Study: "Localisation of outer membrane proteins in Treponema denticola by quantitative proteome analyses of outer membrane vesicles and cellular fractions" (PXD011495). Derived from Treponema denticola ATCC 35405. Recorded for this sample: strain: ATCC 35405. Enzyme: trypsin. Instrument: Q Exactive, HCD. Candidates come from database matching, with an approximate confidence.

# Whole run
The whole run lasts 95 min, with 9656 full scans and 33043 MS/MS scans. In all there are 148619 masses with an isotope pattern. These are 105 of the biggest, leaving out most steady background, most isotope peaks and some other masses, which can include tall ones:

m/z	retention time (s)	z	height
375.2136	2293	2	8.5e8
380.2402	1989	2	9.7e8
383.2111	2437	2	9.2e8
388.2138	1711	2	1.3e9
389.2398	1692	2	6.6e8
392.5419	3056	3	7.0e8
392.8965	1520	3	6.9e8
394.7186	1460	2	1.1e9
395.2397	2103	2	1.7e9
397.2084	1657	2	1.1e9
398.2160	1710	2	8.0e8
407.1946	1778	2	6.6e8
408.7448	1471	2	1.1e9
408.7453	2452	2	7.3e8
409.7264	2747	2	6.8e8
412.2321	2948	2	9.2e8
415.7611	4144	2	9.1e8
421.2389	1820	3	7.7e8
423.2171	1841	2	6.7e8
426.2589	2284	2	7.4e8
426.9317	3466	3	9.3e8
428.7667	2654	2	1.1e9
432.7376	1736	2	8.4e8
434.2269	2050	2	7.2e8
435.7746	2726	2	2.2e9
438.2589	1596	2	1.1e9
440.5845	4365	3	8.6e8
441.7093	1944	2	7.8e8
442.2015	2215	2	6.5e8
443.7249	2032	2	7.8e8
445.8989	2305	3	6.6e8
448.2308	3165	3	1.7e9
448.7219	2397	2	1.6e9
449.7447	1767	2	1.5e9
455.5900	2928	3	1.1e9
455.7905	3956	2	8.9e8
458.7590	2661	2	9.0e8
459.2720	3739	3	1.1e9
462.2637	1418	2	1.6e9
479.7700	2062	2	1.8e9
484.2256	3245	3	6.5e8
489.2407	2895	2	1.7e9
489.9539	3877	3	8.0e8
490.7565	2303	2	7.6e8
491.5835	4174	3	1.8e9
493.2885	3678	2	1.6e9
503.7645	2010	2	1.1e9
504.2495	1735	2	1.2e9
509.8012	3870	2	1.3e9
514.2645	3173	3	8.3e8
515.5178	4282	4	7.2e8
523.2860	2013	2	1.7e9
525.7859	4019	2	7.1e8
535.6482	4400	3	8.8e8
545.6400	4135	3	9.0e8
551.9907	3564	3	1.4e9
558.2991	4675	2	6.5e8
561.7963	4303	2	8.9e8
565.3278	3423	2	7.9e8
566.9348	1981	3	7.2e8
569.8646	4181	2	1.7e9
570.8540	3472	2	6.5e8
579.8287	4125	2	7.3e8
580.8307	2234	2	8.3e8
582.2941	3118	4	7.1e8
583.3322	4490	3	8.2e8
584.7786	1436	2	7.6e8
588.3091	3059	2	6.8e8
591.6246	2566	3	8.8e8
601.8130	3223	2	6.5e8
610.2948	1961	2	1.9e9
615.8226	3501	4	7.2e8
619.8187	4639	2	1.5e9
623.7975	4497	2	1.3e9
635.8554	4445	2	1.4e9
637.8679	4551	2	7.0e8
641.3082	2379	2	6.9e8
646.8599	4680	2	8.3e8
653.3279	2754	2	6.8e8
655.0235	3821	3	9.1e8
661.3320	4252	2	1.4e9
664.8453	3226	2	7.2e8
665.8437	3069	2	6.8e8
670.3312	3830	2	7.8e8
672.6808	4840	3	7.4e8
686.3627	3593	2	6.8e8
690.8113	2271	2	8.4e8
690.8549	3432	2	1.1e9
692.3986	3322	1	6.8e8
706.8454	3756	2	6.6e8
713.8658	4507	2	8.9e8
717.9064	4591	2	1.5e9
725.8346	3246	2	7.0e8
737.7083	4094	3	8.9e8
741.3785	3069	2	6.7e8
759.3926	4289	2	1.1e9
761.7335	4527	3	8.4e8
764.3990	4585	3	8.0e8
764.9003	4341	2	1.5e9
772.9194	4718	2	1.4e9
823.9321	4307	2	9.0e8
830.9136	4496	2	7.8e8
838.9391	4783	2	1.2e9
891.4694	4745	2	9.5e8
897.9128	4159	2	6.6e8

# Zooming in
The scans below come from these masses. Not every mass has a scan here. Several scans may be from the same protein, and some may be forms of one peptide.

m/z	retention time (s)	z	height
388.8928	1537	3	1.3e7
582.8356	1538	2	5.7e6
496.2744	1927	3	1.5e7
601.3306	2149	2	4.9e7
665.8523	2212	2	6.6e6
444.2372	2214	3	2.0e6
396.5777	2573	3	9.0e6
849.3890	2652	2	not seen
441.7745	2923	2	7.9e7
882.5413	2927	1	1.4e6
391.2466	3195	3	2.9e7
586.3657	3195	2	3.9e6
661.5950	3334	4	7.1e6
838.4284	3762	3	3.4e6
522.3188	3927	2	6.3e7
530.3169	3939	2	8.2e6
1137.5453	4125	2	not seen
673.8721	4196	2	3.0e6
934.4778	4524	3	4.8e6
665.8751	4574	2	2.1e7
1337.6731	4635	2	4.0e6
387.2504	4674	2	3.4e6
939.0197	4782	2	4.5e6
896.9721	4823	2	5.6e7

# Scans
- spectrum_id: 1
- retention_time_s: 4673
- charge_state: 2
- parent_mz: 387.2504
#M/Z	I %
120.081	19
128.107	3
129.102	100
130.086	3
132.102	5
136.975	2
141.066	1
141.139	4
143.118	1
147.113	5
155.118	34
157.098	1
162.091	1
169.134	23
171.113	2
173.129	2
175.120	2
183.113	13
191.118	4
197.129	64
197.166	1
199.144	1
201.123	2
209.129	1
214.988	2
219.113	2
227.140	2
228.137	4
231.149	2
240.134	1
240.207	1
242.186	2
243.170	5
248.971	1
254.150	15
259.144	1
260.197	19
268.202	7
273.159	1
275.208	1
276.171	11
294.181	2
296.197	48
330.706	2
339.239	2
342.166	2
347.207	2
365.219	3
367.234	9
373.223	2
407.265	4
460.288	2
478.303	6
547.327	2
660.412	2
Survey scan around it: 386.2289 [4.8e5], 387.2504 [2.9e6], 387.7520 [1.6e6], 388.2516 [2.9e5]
Marked peaks: none
Peptide call: no confident match

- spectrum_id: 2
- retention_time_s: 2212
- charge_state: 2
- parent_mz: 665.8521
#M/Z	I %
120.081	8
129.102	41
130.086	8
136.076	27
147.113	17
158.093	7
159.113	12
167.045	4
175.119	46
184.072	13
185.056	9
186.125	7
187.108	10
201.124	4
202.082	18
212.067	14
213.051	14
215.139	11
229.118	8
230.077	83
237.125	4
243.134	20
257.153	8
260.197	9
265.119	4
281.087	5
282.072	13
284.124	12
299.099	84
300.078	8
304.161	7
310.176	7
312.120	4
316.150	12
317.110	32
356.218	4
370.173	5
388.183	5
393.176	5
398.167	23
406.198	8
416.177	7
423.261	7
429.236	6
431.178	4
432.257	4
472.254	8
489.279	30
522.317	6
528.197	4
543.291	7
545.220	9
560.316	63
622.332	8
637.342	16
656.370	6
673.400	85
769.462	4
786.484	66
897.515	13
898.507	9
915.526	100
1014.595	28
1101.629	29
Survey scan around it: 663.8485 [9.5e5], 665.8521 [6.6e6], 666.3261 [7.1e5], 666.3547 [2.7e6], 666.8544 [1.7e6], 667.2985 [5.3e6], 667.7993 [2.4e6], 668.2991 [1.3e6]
Marked peaks:
y1: 175.119
y2: 304.161
y3: 432.257
y4: 489.279
y5: 560.316
y6: 673.400
y7: 786.484
y8: 915.526
y9: 1014.595
y10: 1101.629
b2: 230.077
b3: 317.110
b4: 416.177
b5: 545.220
y1-NH3: 158.093
y4-NH3: 472.254
y5-NH3: 543.291
y6-NH3: 656.370
y7-NH3: 769.462
y8-H2O: 897.515
y8-NH3: 898.507
b2-H2O: 212.067
b2-NH3: 213.051
b3-H2O: 299.099
b4-H2O: 398.167
b5-NH3: 528.197
a2: 202.082
a4: 388.183
internal SV-CO: 159.113
internal GK: 186.125
internal SV: 187.108
internal VE-CO: 201.124
internal EI-CO: 215.139
internal VE: 229.118
internal EI: 243.134
internal SVE: 316.150
internal EII: 356.218
internal SVEI: 429.236
internal DSVE: 431.178
Peptide call: NDSVEIIAGKER
P(correct): 0.99
Protein: Large ribosomal subunit protein uL24 (rplX, Q73PM1)

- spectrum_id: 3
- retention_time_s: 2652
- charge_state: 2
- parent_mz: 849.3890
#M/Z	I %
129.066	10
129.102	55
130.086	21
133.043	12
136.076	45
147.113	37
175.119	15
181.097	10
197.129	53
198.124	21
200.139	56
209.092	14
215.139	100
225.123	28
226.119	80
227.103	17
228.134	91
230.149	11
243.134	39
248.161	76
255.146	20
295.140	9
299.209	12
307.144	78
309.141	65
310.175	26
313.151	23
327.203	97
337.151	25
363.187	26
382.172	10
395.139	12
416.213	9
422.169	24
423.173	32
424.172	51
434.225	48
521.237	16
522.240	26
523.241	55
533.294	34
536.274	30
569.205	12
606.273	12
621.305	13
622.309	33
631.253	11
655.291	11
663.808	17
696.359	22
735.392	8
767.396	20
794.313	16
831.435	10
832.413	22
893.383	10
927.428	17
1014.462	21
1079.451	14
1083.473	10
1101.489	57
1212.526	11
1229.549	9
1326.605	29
Marked peaks:
y1: 147.113
y2: 248.161
y3: 363.187
y4: 434.225
y5: 533.294
y6: 696.359
y7: 767.396
y8: 927.428
y9: 1014.462
y10: 1101.489
y11: 1229.549
y12: 1326.605
y12^2: 663.808
b2: 243.134
y1-H2O: 129.102
y1-NH3: 130.086
y2-H2O: 230.149
y4-H2O: 416.213
y10-H2O: 1083.473
y11-NH3: 1212.526
y11-H2O^2: 606.273
y12-NH3^2: 655.291
b2-H2O: 225.123
a2: 215.139
internal PQS-H2O: 295.140
internal PQS: 313.151
internal C[Carbamidomethyl]AY: 395.139
internal PQSSC[Carbamidomethyl]A: 631.253
imm. C(cam): 133.043
imm. Y: 136.076
Peptide call: ELEPQSSC[Carbamidomethyl]AYVADTK
P(correct): 0.99
Protein: Glutamate racemase (murI, Q73MR0)

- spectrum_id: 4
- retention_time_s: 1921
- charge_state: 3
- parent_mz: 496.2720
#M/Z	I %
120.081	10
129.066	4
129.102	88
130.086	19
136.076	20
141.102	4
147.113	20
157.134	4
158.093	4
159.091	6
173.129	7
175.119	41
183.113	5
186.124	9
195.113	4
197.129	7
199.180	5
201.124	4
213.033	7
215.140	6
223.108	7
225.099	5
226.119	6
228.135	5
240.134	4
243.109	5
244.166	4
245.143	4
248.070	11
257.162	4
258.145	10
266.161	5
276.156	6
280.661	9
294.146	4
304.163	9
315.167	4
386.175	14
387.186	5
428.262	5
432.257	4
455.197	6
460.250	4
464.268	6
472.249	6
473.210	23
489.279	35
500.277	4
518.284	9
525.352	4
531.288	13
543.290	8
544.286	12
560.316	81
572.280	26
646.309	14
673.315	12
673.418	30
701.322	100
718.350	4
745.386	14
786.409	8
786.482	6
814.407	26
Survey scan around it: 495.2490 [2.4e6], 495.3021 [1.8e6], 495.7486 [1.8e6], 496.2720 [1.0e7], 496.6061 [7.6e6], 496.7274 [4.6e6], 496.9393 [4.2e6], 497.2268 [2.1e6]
Compared with scan 2, the neutral mass is about 156.10 Da heavier. Recurring here: that scan's y1, y2, y3, y4, y5 and y7. Moved by the same mass: that scan's b2 to 386.175 (b3 here), b3 to 473.210 (b4 here), b4 to 572.280 (b5 here), b5 to 701.322 (b6 here).
Marked peaks:
y1: 175.119
y2: 304.163
y3: 432.257
y4: 489.279
y4^2: 245.143
y5: 560.316
y5^2: 280.661
y7: 786.482
b3: 386.175
b4: 473.210
b5: 572.280
b6: 701.322
b7: 814.407
y1-NH3: 158.093
y4-NH3: 472.249
y5-NH3: 543.290
b4-H2O: 455.197
a5: 544.286
a7: 786.409
internal AG: 129.066
internal GK: 186.124
internal KE-H2O: 240.134
internal AGK: 257.162
internal KE: 258.145
internal GKE: 315.167
Peptide call: RNDSVEIIAGKER
P(correct): 0.99
Protein: Large ribosomal subunit protein uL24 (rplX, Q73PM1)

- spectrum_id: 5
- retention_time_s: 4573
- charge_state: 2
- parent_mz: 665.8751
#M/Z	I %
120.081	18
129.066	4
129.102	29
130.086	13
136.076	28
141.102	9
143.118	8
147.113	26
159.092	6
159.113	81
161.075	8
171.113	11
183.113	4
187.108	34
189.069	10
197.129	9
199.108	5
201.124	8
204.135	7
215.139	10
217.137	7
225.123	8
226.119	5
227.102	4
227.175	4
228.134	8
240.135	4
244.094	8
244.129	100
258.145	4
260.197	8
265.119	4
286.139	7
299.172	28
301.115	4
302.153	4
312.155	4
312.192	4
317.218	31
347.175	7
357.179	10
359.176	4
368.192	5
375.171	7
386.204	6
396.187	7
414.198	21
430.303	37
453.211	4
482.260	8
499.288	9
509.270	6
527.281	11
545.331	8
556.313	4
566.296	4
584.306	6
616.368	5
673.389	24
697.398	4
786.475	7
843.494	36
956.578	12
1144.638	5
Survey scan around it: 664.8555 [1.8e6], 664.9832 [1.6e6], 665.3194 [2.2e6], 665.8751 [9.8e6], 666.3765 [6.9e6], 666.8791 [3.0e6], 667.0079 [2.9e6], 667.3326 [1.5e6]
Marked peaks:
y1: 147.113
y2: 260.197
y3: 317.218
y4: 430.303
y5: 545.331
y6: 616.368
y7: 673.389
y8: 786.475
y9: 843.494
y10: 956.578
y12: 1144.638
b2: 187.108
b3: 244.129
b4: 375.171
y1-H2O: 129.102
y1-NH3: 130.086
b3-H2O: 226.119
a2: 159.113
a4: 347.175
internal GA: 129.066
internal IG-CO: 143.118
internal GM-CO: 161.075
internal IG: 171.113
internal GM: 189.069
internal GLG: 228.134
internal GAD: 244.094
internal DIG: 286.139
internal GLGA: 299.172
internal GMI: 302.153
internal LGAD: 357.179
internal GMIG: 359.176
Peptide call: SVGMIGLGADIGIK
P(correct): 0.99
Protein: Outer membrane protein beta-barrel domain-containing protein (TDE_2674, Q73JA1)

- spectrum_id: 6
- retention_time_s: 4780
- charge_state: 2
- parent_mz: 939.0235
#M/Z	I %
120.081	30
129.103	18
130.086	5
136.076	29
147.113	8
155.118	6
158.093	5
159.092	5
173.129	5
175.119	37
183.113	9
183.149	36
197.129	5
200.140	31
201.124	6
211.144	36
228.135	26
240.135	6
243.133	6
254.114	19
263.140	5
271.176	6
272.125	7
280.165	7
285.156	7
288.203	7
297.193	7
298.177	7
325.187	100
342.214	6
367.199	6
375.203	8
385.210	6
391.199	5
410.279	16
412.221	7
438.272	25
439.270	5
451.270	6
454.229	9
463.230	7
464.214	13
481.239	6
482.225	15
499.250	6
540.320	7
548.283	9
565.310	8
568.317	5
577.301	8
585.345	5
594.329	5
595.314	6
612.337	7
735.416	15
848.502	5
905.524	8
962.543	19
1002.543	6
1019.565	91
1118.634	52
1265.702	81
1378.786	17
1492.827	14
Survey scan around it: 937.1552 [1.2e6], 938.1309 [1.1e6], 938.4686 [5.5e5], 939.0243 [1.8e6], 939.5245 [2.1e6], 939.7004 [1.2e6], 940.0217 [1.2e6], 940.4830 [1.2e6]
Marked peaks:
y1: 175.119
y2: 288.203
y3: 451.270
y4: 565.310
y6: 735.416
y7: 848.502
y8: 905.524
y9: 962.543
y10: 1019.565
y11: 1118.634
y12: 1265.702
y13: 1378.786
y14: 1492.827
b3: 272.125
b4: 385.210
b5: 499.250
b6: 612.337
y1-NH3: 158.093
y2-NH3: 271.176
y4-NH3: 548.283
y10-NH3: 1002.543
b3-H2O: 254.114
b4-H2O: 367.199
b5-H2O: 481.239
b5-NH3: 482.225
b6-H2O: 594.329
b6-NH3: 595.314
internal PL-CO: 183.149
internal LN-CO: 200.140
internal PL: 211.144
internal LN: 228.135
internal SPL-H2O: 280.165
internal GIN: 285.156
internal SPL: 298.177
internal PLN: 325.187
internal NIF: 375.203
internal INY: 391.199
internal SPLN: 412.221
internal PLNI: 438.272
internal PLNIF: 585.345
imm. F: 120.081
imm. Y: 136.076
Peptide call: SSPLNIFVGGGLGINYIR
P(correct): 0.99
Protein: Outer membrane protein beta-barrel domain-containing protein (TDE_2674, Q73JA1)

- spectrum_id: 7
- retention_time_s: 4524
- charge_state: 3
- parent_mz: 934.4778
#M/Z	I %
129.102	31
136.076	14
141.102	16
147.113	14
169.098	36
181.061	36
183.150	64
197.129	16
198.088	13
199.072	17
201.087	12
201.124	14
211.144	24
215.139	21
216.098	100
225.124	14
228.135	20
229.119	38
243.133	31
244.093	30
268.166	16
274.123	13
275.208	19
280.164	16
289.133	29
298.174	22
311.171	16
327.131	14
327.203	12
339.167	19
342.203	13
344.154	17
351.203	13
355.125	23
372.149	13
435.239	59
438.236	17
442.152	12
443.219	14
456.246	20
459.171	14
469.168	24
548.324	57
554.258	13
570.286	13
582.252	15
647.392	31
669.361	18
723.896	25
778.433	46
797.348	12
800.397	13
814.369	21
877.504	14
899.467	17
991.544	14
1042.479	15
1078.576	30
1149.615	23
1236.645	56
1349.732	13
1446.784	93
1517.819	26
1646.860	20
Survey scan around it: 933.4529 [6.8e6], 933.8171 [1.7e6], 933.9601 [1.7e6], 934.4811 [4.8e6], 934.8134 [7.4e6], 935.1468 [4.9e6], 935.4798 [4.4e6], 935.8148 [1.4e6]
Marked peaks:
y1: 147.113
y2: 275.208
y3: 435.239
y4: 548.324
y5: 647.392
y6: 778.433
y7: 877.504
y8: 991.544
y9: 1078.576
y10: 1149.615
y11: 1236.645
y12: 1349.732
y13: 1446.784
y13^2: 723.896
y14: 1517.819
y15: 1646.860
b2: 216.098
b3: 344.154
b8: 814.369
b10: 1042.479
y1-H2O: 129.102
b2-H2O: 198.088
b2-NH3: 199.072
b3-NH3: 327.131
b8-NH3: 797.348
internal AP-CO: 141.102
internal AP: 169.098
internal PI-CO: 183.150
internal EA: 201.087
internal IS: 201.124
internal PI: 211.144
internal EI-CO: 215.139
internal EI-H2O: 225.124
internal GGI: 228.135
internal VE: 229.119
internal EI: 243.133
internal QD: 244.093
internal IC[Carbamidomethyl]: 274.123
internal PIS-H2O: 280.164
internal C[Carbamidomethyl]K: 289.133
internal PIS: 298.174
internal GGIV: 327.203
internal IVE: 342.203
internal PISAS: 456.246
internal PISASN: 570.286
Peptide call: SQQDQGGIVEIEAPISASNVMVIC[Carbamidomethyl]KK
P(correct): 0.99
Protein: Large ribosomal subunit protein uL24 (rplX, Q73PM1)

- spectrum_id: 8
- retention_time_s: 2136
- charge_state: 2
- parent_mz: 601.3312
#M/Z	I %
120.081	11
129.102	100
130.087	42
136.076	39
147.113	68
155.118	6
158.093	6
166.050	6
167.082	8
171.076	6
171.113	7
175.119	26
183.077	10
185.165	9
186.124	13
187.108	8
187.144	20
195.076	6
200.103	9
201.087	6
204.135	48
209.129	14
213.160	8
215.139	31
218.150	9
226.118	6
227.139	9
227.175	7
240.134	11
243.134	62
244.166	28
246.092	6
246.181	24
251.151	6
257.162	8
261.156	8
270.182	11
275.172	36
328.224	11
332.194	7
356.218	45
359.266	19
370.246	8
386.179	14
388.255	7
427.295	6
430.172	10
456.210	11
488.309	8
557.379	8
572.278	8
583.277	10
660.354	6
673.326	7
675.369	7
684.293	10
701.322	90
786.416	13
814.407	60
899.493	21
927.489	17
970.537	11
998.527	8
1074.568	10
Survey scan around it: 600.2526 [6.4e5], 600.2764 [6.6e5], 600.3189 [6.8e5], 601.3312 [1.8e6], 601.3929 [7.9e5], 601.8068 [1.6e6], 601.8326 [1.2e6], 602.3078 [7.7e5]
Against scan 4, this peptide measures about 285.15 Da lighter. The peaks in common include scan 4's b3, b5, b6 and b7. Shifted by that mass: scan 4's y3 to 147.113 (y1 here), y4 to 204.135 (y2 here), y5 to 275.172 (y3 here).
Marked peaks:
y1: 147.113
y2: 204.135
y3: 275.172
y4: 388.255
b3: 386.179
b5: 572.278
b6: 701.322
b7: 814.407
b8: 927.489
b9: 998.527
y1-H2O: 129.102
y1-NH3: 130.087
y2-H2O: 186.124
y2-NH3: 187.108
y3-H2O: 257.162
y4-H2O: 370.246
b6-NH3: 684.293
a6: 673.326
a7: 786.416
a8: 899.493
a9: 970.537
internal EII: 356.218
Peptide call: RNDSVEIIAGK
P(correct): 0.99
Protein: Large ribosomal subunit protein uL24 (rplX, Q73PM1)

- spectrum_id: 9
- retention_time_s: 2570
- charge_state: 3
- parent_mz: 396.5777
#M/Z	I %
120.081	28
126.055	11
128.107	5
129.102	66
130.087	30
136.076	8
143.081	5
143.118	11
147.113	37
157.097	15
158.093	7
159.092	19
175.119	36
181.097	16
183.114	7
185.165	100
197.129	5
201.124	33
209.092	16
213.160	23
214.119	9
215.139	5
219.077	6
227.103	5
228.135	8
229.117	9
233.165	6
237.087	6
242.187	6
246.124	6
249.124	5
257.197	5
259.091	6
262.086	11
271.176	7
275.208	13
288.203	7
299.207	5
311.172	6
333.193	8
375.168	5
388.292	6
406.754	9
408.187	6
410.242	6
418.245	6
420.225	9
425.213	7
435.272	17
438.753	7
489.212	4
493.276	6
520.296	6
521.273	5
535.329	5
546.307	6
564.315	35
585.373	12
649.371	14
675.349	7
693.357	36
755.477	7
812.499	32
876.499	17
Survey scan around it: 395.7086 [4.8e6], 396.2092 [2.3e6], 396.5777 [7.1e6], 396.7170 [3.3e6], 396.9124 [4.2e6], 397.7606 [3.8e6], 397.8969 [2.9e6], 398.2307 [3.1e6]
Marked peaks:
y1: 147.113
y2: 275.208
y3: 388.292
y4: 535.329
y5: 649.371
y7^2: 410.242
y8: 876.499
y8^2: 438.753
b2: 213.160
y1-H2O: 129.102
y1-NH3: 130.087
y2-H2O: 257.197
y5-CH4SO: 585.373
y7-CH4SO: 755.477
y8-CH4SO: 812.499
y8-CH4SO^2: 406.754
a2: 185.165
internal VGG: 214.119
internal GGL: 228.135
internal LNM[Oxidation]: 375.168
Peptide call: VIVGGLNM[Oxidation]IKK
P(correct): 0.99
Protein: Large ribosomal subunit protein uL24 (rplX, Q73PM1)

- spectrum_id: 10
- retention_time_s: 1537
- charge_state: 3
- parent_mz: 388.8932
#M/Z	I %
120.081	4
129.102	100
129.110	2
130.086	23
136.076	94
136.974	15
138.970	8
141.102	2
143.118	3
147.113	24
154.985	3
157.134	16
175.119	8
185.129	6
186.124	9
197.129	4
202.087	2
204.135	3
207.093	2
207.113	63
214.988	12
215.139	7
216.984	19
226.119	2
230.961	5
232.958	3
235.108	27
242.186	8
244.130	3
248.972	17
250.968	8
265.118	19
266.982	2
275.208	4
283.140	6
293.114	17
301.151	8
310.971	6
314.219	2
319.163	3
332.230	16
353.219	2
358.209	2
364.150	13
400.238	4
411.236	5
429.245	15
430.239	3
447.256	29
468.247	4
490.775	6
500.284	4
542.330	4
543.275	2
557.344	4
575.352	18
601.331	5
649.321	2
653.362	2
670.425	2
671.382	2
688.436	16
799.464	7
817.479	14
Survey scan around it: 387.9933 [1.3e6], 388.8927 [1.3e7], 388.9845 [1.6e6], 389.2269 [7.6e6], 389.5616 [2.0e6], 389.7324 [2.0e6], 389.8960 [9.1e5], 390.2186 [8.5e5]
Marked peaks:
y1: 147.113
y2: 275.208
y3: 332.230
y4: 447.256
y5: 575.352
y6: 688.436
y7: 817.479
y8^2: 490.775
b2: 185.129
y1-H2O: 129.102
y1-NH3: 130.086
y3-H2O: 314.219
y4-H2O: 429.245
y5-H2O: 557.344
y6-H2O: 670.425
y7-H2O: 799.464
y7-H2O^2: 400.238
a2: 157.134
internal KDG: 301.151
internal AYE: 364.150
imm. Y: 136.076
Peptide call: IAYEIKDGKK
P(correct): 0.99
Protein: Large ribosomal subunit protein uL24 (rplX, Q73PM1)

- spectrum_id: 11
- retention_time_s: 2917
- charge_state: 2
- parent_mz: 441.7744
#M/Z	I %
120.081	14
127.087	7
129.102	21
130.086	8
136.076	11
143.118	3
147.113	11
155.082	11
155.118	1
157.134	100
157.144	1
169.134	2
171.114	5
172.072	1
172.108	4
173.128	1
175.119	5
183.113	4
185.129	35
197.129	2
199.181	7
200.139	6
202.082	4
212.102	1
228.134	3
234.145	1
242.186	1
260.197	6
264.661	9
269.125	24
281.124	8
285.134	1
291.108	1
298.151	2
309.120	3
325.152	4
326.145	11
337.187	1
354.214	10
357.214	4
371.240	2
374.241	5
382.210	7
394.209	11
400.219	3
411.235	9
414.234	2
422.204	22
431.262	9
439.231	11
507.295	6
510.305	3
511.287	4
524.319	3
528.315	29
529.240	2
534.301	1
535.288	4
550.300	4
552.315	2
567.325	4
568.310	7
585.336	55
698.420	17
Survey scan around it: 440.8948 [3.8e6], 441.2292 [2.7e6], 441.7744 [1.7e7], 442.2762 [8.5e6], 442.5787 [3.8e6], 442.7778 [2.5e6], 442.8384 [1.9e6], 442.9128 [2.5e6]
Marked peaks:
y1: 147.113
y2: 260.197
y3: 374.241
y4: 431.262
y5: 528.315
y5^2: 264.661
y6: 585.336
y7: 698.420
b2: 185.129
y1-H2O: 129.102
y1-NH3: 130.086
y2-H2O: 242.186
y3-NH3: 357.214
y4-NH3: 414.234
y5-NH3: 511.287
y6-NH3: 568.310
a2: 157.134
internal GP-CO: 127.087
internal IG-CO: 143.118
internal GP: 155.082
internal IG: 171.114
internal GN: 172.072
internal NL-CO: 200.139
internal GPG: 212.102
internal NL: 228.134
internal PGN: 269.125
internal GPGN: 326.145
internal PGNL: 382.210
Peptide call: ALIGPGNLK
P(correct): 0.99
Protein: Outer membrane protein beta-barrel domain-containing protein (TDE_2674, Q73JA1)

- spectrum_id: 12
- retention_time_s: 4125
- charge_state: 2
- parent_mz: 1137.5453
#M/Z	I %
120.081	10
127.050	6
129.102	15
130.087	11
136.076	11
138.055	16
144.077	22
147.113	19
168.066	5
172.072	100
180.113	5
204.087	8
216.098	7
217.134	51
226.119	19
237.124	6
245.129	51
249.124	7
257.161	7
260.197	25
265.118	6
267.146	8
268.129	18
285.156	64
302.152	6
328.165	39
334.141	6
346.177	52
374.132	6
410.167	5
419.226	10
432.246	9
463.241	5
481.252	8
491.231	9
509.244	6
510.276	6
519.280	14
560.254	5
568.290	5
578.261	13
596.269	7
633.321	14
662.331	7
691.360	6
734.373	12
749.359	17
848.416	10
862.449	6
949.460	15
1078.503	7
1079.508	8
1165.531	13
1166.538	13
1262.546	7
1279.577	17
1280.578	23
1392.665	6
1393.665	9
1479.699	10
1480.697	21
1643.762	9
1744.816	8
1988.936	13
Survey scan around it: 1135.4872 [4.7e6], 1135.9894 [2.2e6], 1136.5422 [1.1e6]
Marked peaks:
y1: 147.113
y2: 260.197
y4: 432.246
y5: 519.280
y6: 633.321
y7: 734.373
y8: 848.416
y9: 949.460
y10: 1078.503
y11: 1165.531
y12: 1279.577
y13: 1392.665
y14: 1479.699
b2: 172.072
b3: 285.156
y1-H2O: 129.102
y1-NH3: 130.087
y12-NH3: 1262.546
b3-H2O: 267.146
b3-NH3: 268.129
a2: 144.077
a3: 257.161
internal TN: 216.098
internal PF-CO: 217.134
internal TY-CO: 237.124
internal PF: 245.129
internal FT: 249.124
internal TY: 265.118
internal PFT-H2O: 328.165
internal PFT: 346.177
internal NSGD: 374.132
internal PFTY: 509.244
internal PFTYS: 596.269
imm. F: 120.081
imm. Y: 136.076
y10 13C: 1079.508
y11 13C: 1166.538
y12 13C: 1280.578
y13 13C: 1393.665
y14 13C: 1480.697
Peptide call: NGIPFTYSINSETNTNSGDIK via the M+2 peak
P(correct): 0.98
Protein: Outer membrane protein beta-barrel domain-containing protein (TDE_2674, Q73JA1)

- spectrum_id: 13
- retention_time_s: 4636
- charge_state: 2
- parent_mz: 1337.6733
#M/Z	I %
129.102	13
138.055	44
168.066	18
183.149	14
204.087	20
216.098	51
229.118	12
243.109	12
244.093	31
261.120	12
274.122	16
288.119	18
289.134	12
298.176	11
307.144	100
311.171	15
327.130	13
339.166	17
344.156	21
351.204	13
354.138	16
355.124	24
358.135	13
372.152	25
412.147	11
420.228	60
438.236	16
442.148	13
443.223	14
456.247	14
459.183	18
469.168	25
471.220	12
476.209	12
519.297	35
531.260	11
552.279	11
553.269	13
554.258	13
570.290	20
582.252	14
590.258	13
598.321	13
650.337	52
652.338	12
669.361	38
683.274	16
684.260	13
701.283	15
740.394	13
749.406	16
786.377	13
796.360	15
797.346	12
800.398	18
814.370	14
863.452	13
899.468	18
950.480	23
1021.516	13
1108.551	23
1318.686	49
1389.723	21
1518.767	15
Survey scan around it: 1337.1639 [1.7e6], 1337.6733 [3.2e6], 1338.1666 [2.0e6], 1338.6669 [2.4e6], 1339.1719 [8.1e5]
Marked peaks:
y2: 307.144
y3: 420.228
y4: 519.297
y5: 650.337
y6: 749.406
y7: 863.452
y8: 950.480
y9: 1021.516
y10: 1108.551
y12: 1318.686
y13: 1389.723
y14: 1518.767
b2: 216.098
b3: 344.156
b4: 459.183
b7: 701.283
b8: 814.370
y1-H2O: 129.102
y2-H2O: 289.134
b3-NH3: 327.130
b7-H2O: 683.274
b7-NH3: 684.260
b8-H2O: 796.360
b8-NH3: 797.346
a8: 786.377
internal VE: 229.118
internal QGG: 243.109
internal QD: 244.093
internal IC[Carbamidomethyl]: 274.122
internal PIS: 298.176
internal DQGG: 358.135
internal QQD: 372.152
internal PISAS: 456.247
internal PISASN: 570.290
Peptide call: SQQDQGGIVEIEAPISASNVMVIC[Carbamidomethyl]K via the M+1 peak
P(correct): 0.99
Protein: Large ribosomal subunit protein uL24 (rplX, Q73PM1)

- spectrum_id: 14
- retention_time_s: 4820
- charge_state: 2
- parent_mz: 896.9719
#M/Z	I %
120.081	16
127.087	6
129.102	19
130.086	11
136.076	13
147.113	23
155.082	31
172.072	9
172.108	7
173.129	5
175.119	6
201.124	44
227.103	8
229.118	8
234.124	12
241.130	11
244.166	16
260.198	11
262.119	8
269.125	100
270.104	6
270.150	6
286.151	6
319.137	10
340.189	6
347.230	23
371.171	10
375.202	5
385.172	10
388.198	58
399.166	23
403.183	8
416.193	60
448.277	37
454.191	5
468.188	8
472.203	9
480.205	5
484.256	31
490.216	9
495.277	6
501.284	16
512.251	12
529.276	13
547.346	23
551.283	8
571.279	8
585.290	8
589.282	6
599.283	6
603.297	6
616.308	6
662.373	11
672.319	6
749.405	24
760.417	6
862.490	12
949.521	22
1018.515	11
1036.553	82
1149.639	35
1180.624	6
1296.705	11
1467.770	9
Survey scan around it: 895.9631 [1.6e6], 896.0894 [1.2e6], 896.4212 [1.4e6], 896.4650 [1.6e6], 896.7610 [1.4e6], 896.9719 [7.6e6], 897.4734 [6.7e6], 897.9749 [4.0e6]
Marked peaks:
y1: 147.113
y2: 260.198
y3: 347.230
y4: 448.277
y5: 547.346
y6: 662.373
y7: 749.405
y8: 862.490
y9: 949.521
y10: 1036.553
y11: 1149.639
y12: 1296.705
y14: 1467.770
b2: 229.118
y1-H2O: 129.102
y1-NH3: 130.086
b5-NH3: 480.205
a2: 201.124
internal PGN: 269.125
internal NFI: 375.202
internal SLSD: 403.183
internal PGNF: 416.193
internal PGNFI: 529.276
internal PGNFIS: 616.308
imm. F: 120.081
Peptide call: DLPGNFISSLSDVTSLK
P(correct): 0.99
Protein: Outer membrane protein beta-barrel domain-containing protein (TDE_2674, Q73JA1)

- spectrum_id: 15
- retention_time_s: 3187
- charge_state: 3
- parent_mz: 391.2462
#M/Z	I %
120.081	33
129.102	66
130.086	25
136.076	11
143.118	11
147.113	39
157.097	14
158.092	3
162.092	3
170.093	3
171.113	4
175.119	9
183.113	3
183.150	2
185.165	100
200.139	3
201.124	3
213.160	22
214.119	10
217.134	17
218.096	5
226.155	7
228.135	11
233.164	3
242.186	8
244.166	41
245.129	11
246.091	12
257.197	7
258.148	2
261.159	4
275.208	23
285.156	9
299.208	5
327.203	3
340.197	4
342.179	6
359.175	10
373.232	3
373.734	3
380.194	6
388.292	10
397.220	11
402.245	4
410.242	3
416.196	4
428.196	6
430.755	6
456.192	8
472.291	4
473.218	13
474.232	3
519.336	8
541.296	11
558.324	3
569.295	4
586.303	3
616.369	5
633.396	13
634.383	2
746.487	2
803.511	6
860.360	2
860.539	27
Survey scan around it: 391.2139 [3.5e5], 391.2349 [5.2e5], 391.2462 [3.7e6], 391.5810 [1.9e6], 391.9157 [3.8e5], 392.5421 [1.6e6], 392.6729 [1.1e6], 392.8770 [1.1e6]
Relative to scan 9, this peptide measures about 15.99 Da lighter. The peaks in common include that scan's b2, y1, y2 and y3. Moved by the same mass, divided by the ion's charge: scan 9's y4 to 519.336, y7^2 to 402.245, y8^2 to 430.755.
Marked peaks:
y1: 147.113
y2: 275.208
y3: 388.292
y4: 519.336
y6^2: 373.734
y7^2: 402.245
y8^2: 430.755
b2: 213.160
y1-H2O: 129.102
y1-NH3: 130.086
y2-H2O: 257.197
a2: 185.165
internal VGG: 214.119
internal GGL: 228.135
internal GLN: 285.156
internal IVGG: 327.203
internal GGLN: 342.179
internal LNM: 359.175
internal GLNM: 416.196
Peptide call: VIVGGLNMIKK
P(correct): 0.99
Protein: Large ribosomal subunit protein uL24 (rplX, Q73PM1)

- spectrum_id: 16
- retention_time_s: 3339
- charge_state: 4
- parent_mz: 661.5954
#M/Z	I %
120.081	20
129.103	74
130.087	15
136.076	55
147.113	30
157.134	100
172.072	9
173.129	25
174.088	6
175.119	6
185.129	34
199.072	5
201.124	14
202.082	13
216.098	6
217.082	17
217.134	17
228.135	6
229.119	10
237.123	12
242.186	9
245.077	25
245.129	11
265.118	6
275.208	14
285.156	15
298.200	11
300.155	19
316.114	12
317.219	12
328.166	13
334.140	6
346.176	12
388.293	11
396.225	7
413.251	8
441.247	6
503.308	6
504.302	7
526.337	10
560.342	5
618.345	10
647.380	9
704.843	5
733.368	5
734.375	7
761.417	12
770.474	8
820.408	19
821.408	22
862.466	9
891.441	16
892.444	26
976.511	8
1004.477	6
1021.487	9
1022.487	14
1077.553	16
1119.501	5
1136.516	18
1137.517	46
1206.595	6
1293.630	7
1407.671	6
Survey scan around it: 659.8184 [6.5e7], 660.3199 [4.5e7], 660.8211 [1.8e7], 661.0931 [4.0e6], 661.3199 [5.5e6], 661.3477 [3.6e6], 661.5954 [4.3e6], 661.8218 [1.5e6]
Marked peaks:
y1: 147.113
y2: 275.208
y3: 388.293
y5: 560.342
y6: 647.380
y7: 761.417
y8: 862.466
y9: 976.511
y10: 1077.553
y11: 1206.595
y12: 1293.630
y13: 1407.671
b2: 242.186
b4: 413.251
b5: 526.337
y1-H2O: 129.103
y1-NH3: 130.087
b4-NH3: 396.225
internal NGI: 285.156
internal PFT-H2O: 328.166
internal PFT: 346.176
imm. F: 120.081
imm. Y: 136.076
Peptide call: LKNGIPFTYSINSETNTNSGDIKK via the M+2 peak
P(correct): 0.99
Protein: Outer membrane protein beta-barrel domain-containing protein (TDE_2674, Q73JA1)

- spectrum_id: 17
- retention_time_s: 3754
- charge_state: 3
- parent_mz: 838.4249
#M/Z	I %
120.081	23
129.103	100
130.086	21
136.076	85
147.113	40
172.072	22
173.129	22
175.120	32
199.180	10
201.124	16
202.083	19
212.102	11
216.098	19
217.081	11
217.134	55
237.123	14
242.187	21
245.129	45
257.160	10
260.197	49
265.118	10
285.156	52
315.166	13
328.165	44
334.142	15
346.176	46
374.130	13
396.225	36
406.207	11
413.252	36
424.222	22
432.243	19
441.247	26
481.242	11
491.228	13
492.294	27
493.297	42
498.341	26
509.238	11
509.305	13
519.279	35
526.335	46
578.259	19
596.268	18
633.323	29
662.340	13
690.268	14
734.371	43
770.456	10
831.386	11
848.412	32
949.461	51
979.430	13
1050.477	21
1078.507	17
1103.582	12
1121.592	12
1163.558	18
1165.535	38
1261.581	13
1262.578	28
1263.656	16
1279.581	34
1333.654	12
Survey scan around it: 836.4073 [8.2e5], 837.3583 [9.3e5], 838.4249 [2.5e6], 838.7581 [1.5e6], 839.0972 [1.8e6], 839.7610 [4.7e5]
Marked peaks:
y1: 147.113
y2: 260.197
y4: 432.243
y5: 519.279
y6: 633.323
y7: 734.371
y8: 848.412
y9: 949.461
y10: 1078.507
y11: 1165.535
y12: 1279.581
b2: 242.187
b4: 413.252
b5: 526.335
b7: 770.456
b10: 1121.592
y1-H2O: 129.103
y1-NH3: 130.086
y8-NH3: 831.386
b4-NH3: 396.225
b5-NH3: 509.305
b10-H2O: 1103.582
a5: 498.341
internal NG: 172.072
internal SI-CO: 173.129
internal SI: 201.124
internal NS: 202.083
internal TN: 216.098
internal SE: 217.081
internal PF-CO: 217.134
internal TY-CO: 237.123
internal PF: 245.129
internal TY: 265.118
internal NGI: 285.156
internal SIN: 315.166
internal PFT-H2O: 328.165
internal PFT: 346.176
internal NSGD: 374.130
internal PFTY: 509.238
internal PFTYS: 596.268
imm. F: 120.081
imm. Y: 136.076
Peptide call: LKNGIPFTYSINSETNTNSGDIK
P(correct): 0.99
Protein: Outer membrane protein beta-barrel domain-containing protein (TDE_2674, Q73JA1)
Apparently also in the isolation window: QTIAVLASDDSSALER [z=2] - y1 175.120, y9 979.430, y10 1050.477, y11 1163.558, y13 1333.654

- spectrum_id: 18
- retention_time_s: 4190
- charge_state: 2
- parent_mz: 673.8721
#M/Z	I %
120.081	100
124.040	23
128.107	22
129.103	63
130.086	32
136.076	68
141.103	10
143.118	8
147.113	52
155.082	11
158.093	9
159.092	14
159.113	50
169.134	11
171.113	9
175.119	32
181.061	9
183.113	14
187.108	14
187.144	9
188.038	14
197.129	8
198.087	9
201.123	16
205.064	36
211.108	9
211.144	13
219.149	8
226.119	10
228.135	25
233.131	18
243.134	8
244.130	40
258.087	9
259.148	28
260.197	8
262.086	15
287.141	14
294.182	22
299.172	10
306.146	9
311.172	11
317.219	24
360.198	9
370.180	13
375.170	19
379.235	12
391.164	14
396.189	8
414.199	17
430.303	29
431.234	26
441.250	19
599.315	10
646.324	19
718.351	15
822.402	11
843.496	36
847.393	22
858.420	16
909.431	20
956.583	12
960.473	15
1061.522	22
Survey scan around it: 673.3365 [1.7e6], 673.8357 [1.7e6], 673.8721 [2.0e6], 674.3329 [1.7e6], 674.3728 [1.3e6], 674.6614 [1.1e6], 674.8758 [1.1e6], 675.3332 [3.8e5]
Compared with scan 5, this peptide measures about 15.99 Da heavier. The peaks in common include scan 5's b2, b3, y1, y2, y3, y4, y9 and y10. Moved by the same mass: scan 5's b4 to 391.164.
Marked peaks:
y1: 147.113
y2: 260.197
y3: 317.219
y4: 430.303
y9: 843.496
y10: 956.583
b2: 187.108
b3: 244.130
b4: 391.164
y1-H2O: 129.103
y1-NH3: 130.086
b3-H2O: 226.119
a2: 159.113
internal GLG: 228.135
internal GLGA: 299.172
internal GM[Oxidation]IG: 375.170
internal M[Oxidation]IGL: 431.234
Peptide call: SVGM[Oxidation]IGLGADIGIK
P(correct): 0.99
Protein: Outer membrane protein beta-barrel domain-containing protein (TDE_2674, Q73JA1)

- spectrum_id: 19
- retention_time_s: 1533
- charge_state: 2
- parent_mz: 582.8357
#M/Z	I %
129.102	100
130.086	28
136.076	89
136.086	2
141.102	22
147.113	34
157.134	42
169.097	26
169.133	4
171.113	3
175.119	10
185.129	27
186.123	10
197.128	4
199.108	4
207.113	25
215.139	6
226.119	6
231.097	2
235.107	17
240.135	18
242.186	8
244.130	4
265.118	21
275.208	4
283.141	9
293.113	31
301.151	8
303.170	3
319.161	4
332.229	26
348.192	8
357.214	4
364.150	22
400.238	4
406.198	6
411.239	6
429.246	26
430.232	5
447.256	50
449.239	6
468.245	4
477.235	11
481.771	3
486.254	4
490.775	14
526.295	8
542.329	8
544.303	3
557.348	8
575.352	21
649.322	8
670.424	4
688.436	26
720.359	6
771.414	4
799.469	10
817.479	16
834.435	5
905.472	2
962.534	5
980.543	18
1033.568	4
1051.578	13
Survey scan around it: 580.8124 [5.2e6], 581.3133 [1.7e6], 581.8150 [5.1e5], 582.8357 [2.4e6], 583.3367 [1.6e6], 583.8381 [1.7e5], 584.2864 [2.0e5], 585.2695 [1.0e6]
Same neutral mass as scan 10, in a different charge state and at about the same time. The peaks in common include that scan's y1, y2, y3, y4, y5, y6, y7 and y8^2.
Marked peaks:
y1: 147.113
y2: 275.208
y3: 332.229
y4: 447.256
y5: 575.352
y6: 688.436
y7: 817.479
y8: 980.543
y8^2: 490.775
y9: 1051.578
y9^2: 526.295
b2: 185.129
b3: 348.192
b4: 477.235
y1-H2O: 129.102
y1-NH3: 130.086
y4-H2O: 429.246
y4-NH3: 430.232
y6-H2O: 670.424
y7-H2O: 799.469
y7-H2O^2: 400.238
y8-H2O: 962.534
y8-H2O^2: 481.771
y9-H2O: 1033.568
a2: 157.134
a4: 449.239
internal GK: 186.123
internal AY-CO: 207.113
internal AY: 235.107
internal IK: 242.186
internal KD: 244.130
internal YE-CO: 265.118
internal YE: 293.113
internal KDG: 301.151
internal IKD: 357.214
internal AYE: 364.150
internal YEI: 406.198
internal EIKD: 486.254
imm. Y: 136.076
Peptide call: IAYEIKDGKK
P(correct): 0.99
Protein: Large ribosomal subunit protein uL24 (rplX, Q73PM1)

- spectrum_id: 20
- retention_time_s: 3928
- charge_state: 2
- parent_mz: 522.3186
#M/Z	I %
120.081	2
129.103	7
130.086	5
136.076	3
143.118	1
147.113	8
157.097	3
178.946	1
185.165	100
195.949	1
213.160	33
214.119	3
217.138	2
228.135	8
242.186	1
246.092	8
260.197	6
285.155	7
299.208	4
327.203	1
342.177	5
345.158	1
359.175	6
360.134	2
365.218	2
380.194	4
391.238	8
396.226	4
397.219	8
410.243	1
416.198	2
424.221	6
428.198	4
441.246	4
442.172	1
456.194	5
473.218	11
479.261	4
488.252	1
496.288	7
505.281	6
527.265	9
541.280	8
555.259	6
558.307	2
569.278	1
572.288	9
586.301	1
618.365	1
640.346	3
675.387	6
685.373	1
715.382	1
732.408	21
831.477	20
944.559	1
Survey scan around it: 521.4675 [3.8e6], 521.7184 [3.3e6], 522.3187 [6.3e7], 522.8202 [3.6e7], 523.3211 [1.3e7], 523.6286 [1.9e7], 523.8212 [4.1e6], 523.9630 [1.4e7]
Relative to scan 15, this peptide measures about 128.09 Da lighter. Recurring here: scan 15's b2 and y1. Moved by the same mass: that scan's y3 to 260.197 (y2 here), y4 to 391.238 (y3 here).
Marked peaks:
y1: 147.113
y2: 260.197
y3: 391.238
y4: 505.281
y5: 618.365
y6: 675.387
y7: 732.408
y8: 831.477
y9: 944.559
b2: 213.160
y1-H2O: 129.103
y1-NH3: 130.086
y2-H2O: 242.186
y4-NH3: 488.252
y7-NH3: 715.382
a2: 185.165
internal VG: 157.097
internal VGG: 214.119
internal LN: 228.135
internal NM: 246.092
internal GLN: 285.155
internal IVGG: 327.203
internal GGLN: 342.177
internal LNM: 359.175
internal GLNM: 416.198
Peptide call: VIVGGLNMIK
P(correct): 0.99
Protein: Large ribosomal subunit protein uL24 (rplX, Q73PM1)

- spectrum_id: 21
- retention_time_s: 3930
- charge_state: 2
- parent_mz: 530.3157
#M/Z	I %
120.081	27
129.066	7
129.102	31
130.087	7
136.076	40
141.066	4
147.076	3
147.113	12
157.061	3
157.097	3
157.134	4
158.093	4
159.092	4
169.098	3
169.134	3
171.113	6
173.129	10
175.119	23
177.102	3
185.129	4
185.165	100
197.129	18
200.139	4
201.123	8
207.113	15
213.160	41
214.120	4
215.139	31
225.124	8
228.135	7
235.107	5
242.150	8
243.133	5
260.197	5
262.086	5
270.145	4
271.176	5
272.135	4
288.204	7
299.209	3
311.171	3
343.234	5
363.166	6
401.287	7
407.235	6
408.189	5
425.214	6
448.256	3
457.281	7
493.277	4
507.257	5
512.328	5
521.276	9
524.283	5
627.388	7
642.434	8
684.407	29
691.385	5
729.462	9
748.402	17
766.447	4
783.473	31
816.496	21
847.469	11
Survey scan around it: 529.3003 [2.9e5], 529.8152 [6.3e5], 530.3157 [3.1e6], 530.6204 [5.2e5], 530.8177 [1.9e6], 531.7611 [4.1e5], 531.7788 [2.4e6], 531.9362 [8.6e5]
Compared with scan 20, this peptide measures about 15.99 Da heavier. The peaks in common include scan 20's b2, y1 and y2. Shifted by that mass: that scan's y3 to 407.235, y4 to 521.276, y6 to 691.385, y7 to 748.402, y8 to 847.469.
Marked peaks:
y1: 147.113
y2: 260.197
y3: 407.235
y4: 521.276
y6: 691.385
y7: 748.402
y8: 847.469
b2: 213.160
y1-H2O: 129.102
y1-NH3: 130.087
y3-CH4SO: 343.234
y4-CH4SO: 457.281
y6-CH4SO: 627.388
y7-CH4SO: 684.407
y8-CH4SO: 783.473
a2: 185.165
internal VGG: 214.120
internal GGL: 228.135
Peptide call: VIVGGLNM[Oxidation]IK
P(correct): 0.99
Protein: Large ribosomal subunit protein uL24 (rplX, Q73PM1)

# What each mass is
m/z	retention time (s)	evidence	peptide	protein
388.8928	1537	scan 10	IAYEIKDGKK	rplX
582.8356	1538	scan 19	IAYEIKDGKK	rplX
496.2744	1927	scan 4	RNDSVEIIAGKER	rplX
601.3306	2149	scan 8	RNDSVEIIAGK	rplX
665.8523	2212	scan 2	NDSVEIIAGKER	rplX
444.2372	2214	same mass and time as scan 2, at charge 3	NDSVEIIAGKER	rplX
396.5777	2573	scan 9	VIVGGLNM[Oxidation]IKK	rplX
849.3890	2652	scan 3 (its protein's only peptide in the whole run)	ELEPQSSC[Carbamidomethyl]AYVADTK	murI (rests on one peptide)
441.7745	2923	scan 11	ALIGPGNLK	Outer membrane protein beta-barrel domain-containing protein (Q73JA1)
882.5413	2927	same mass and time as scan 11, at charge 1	ALIGPGNLK	Outer membrane protein beta-barrel domain-containing protein (Q73JA1)
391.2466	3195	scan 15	VIVGGLNMIKK	rplX
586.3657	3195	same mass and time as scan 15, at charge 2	VIVGGLNMIKK	rplX
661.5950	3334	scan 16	LKNGIPFTYSINSETNTNSGDIKK via the M+2 peak	Outer membrane protein beta-barrel domain-containing protein (Q73JA1)
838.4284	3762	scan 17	LKNGIPFTYSINSETNTNSGDIK	Outer membrane protein beta-barrel domain-containing protein (Q73JA1)
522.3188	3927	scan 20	VIVGGLNMIK	rplX
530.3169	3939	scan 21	VIVGGLNM[Oxidation]IK	rplX
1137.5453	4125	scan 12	NGIPFTYSINSETNTNSGDIK via the M+2 peak	Outer membrane protein beta-barrel domain-containing protein (Q73JA1)
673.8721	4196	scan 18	SVGM[Oxidation]IGLGADIGIK	Outer membrane protein beta-barrel domain-containing protein (Q73JA1)
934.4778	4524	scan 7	SQQDQGGIVEIEAPISASNVMVIC[Carbamidomethyl]KK	rplX
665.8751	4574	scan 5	SVGMIGLGADIGIK	Outer membrane protein beta-barrel domain-containing protein (Q73JA1)
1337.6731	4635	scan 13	SQQDQGGIVEIEAPISASNVMVIC[Carbamidomethyl]K via the M+1 peak	rplX
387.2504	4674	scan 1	no label	-
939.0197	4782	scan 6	SSPLNIFVGGGLGINYIR	Outer membrane protein beta-barrel domain-containing protein (Q73JA1)
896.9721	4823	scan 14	DLPGNFISSLSDVTSLK	Outer membrane protein beta-barrel domain-containing protein (Q73JA1)

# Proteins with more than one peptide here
- Scans 2, 4, 7, 8, 9, 10, 13, 15, 19, 20 and 21: 8 peptides of Large ribosomal subunit protein uL24 (rplX, Q73PM1). These scans cover residues 9-21, 37-47, 53-78 and 84-93 of its 104 residues.
- Scans 5, 6, 11, 12, 14, 16, 17 and 18: 7 peptides of Outer membrane protein beta-barrel domain-containing protein (TDE_2674, Q73JA1). These scans cover residues 57-65, 141-158, 162-178, 182-195 and 227-250 of its 270 residues.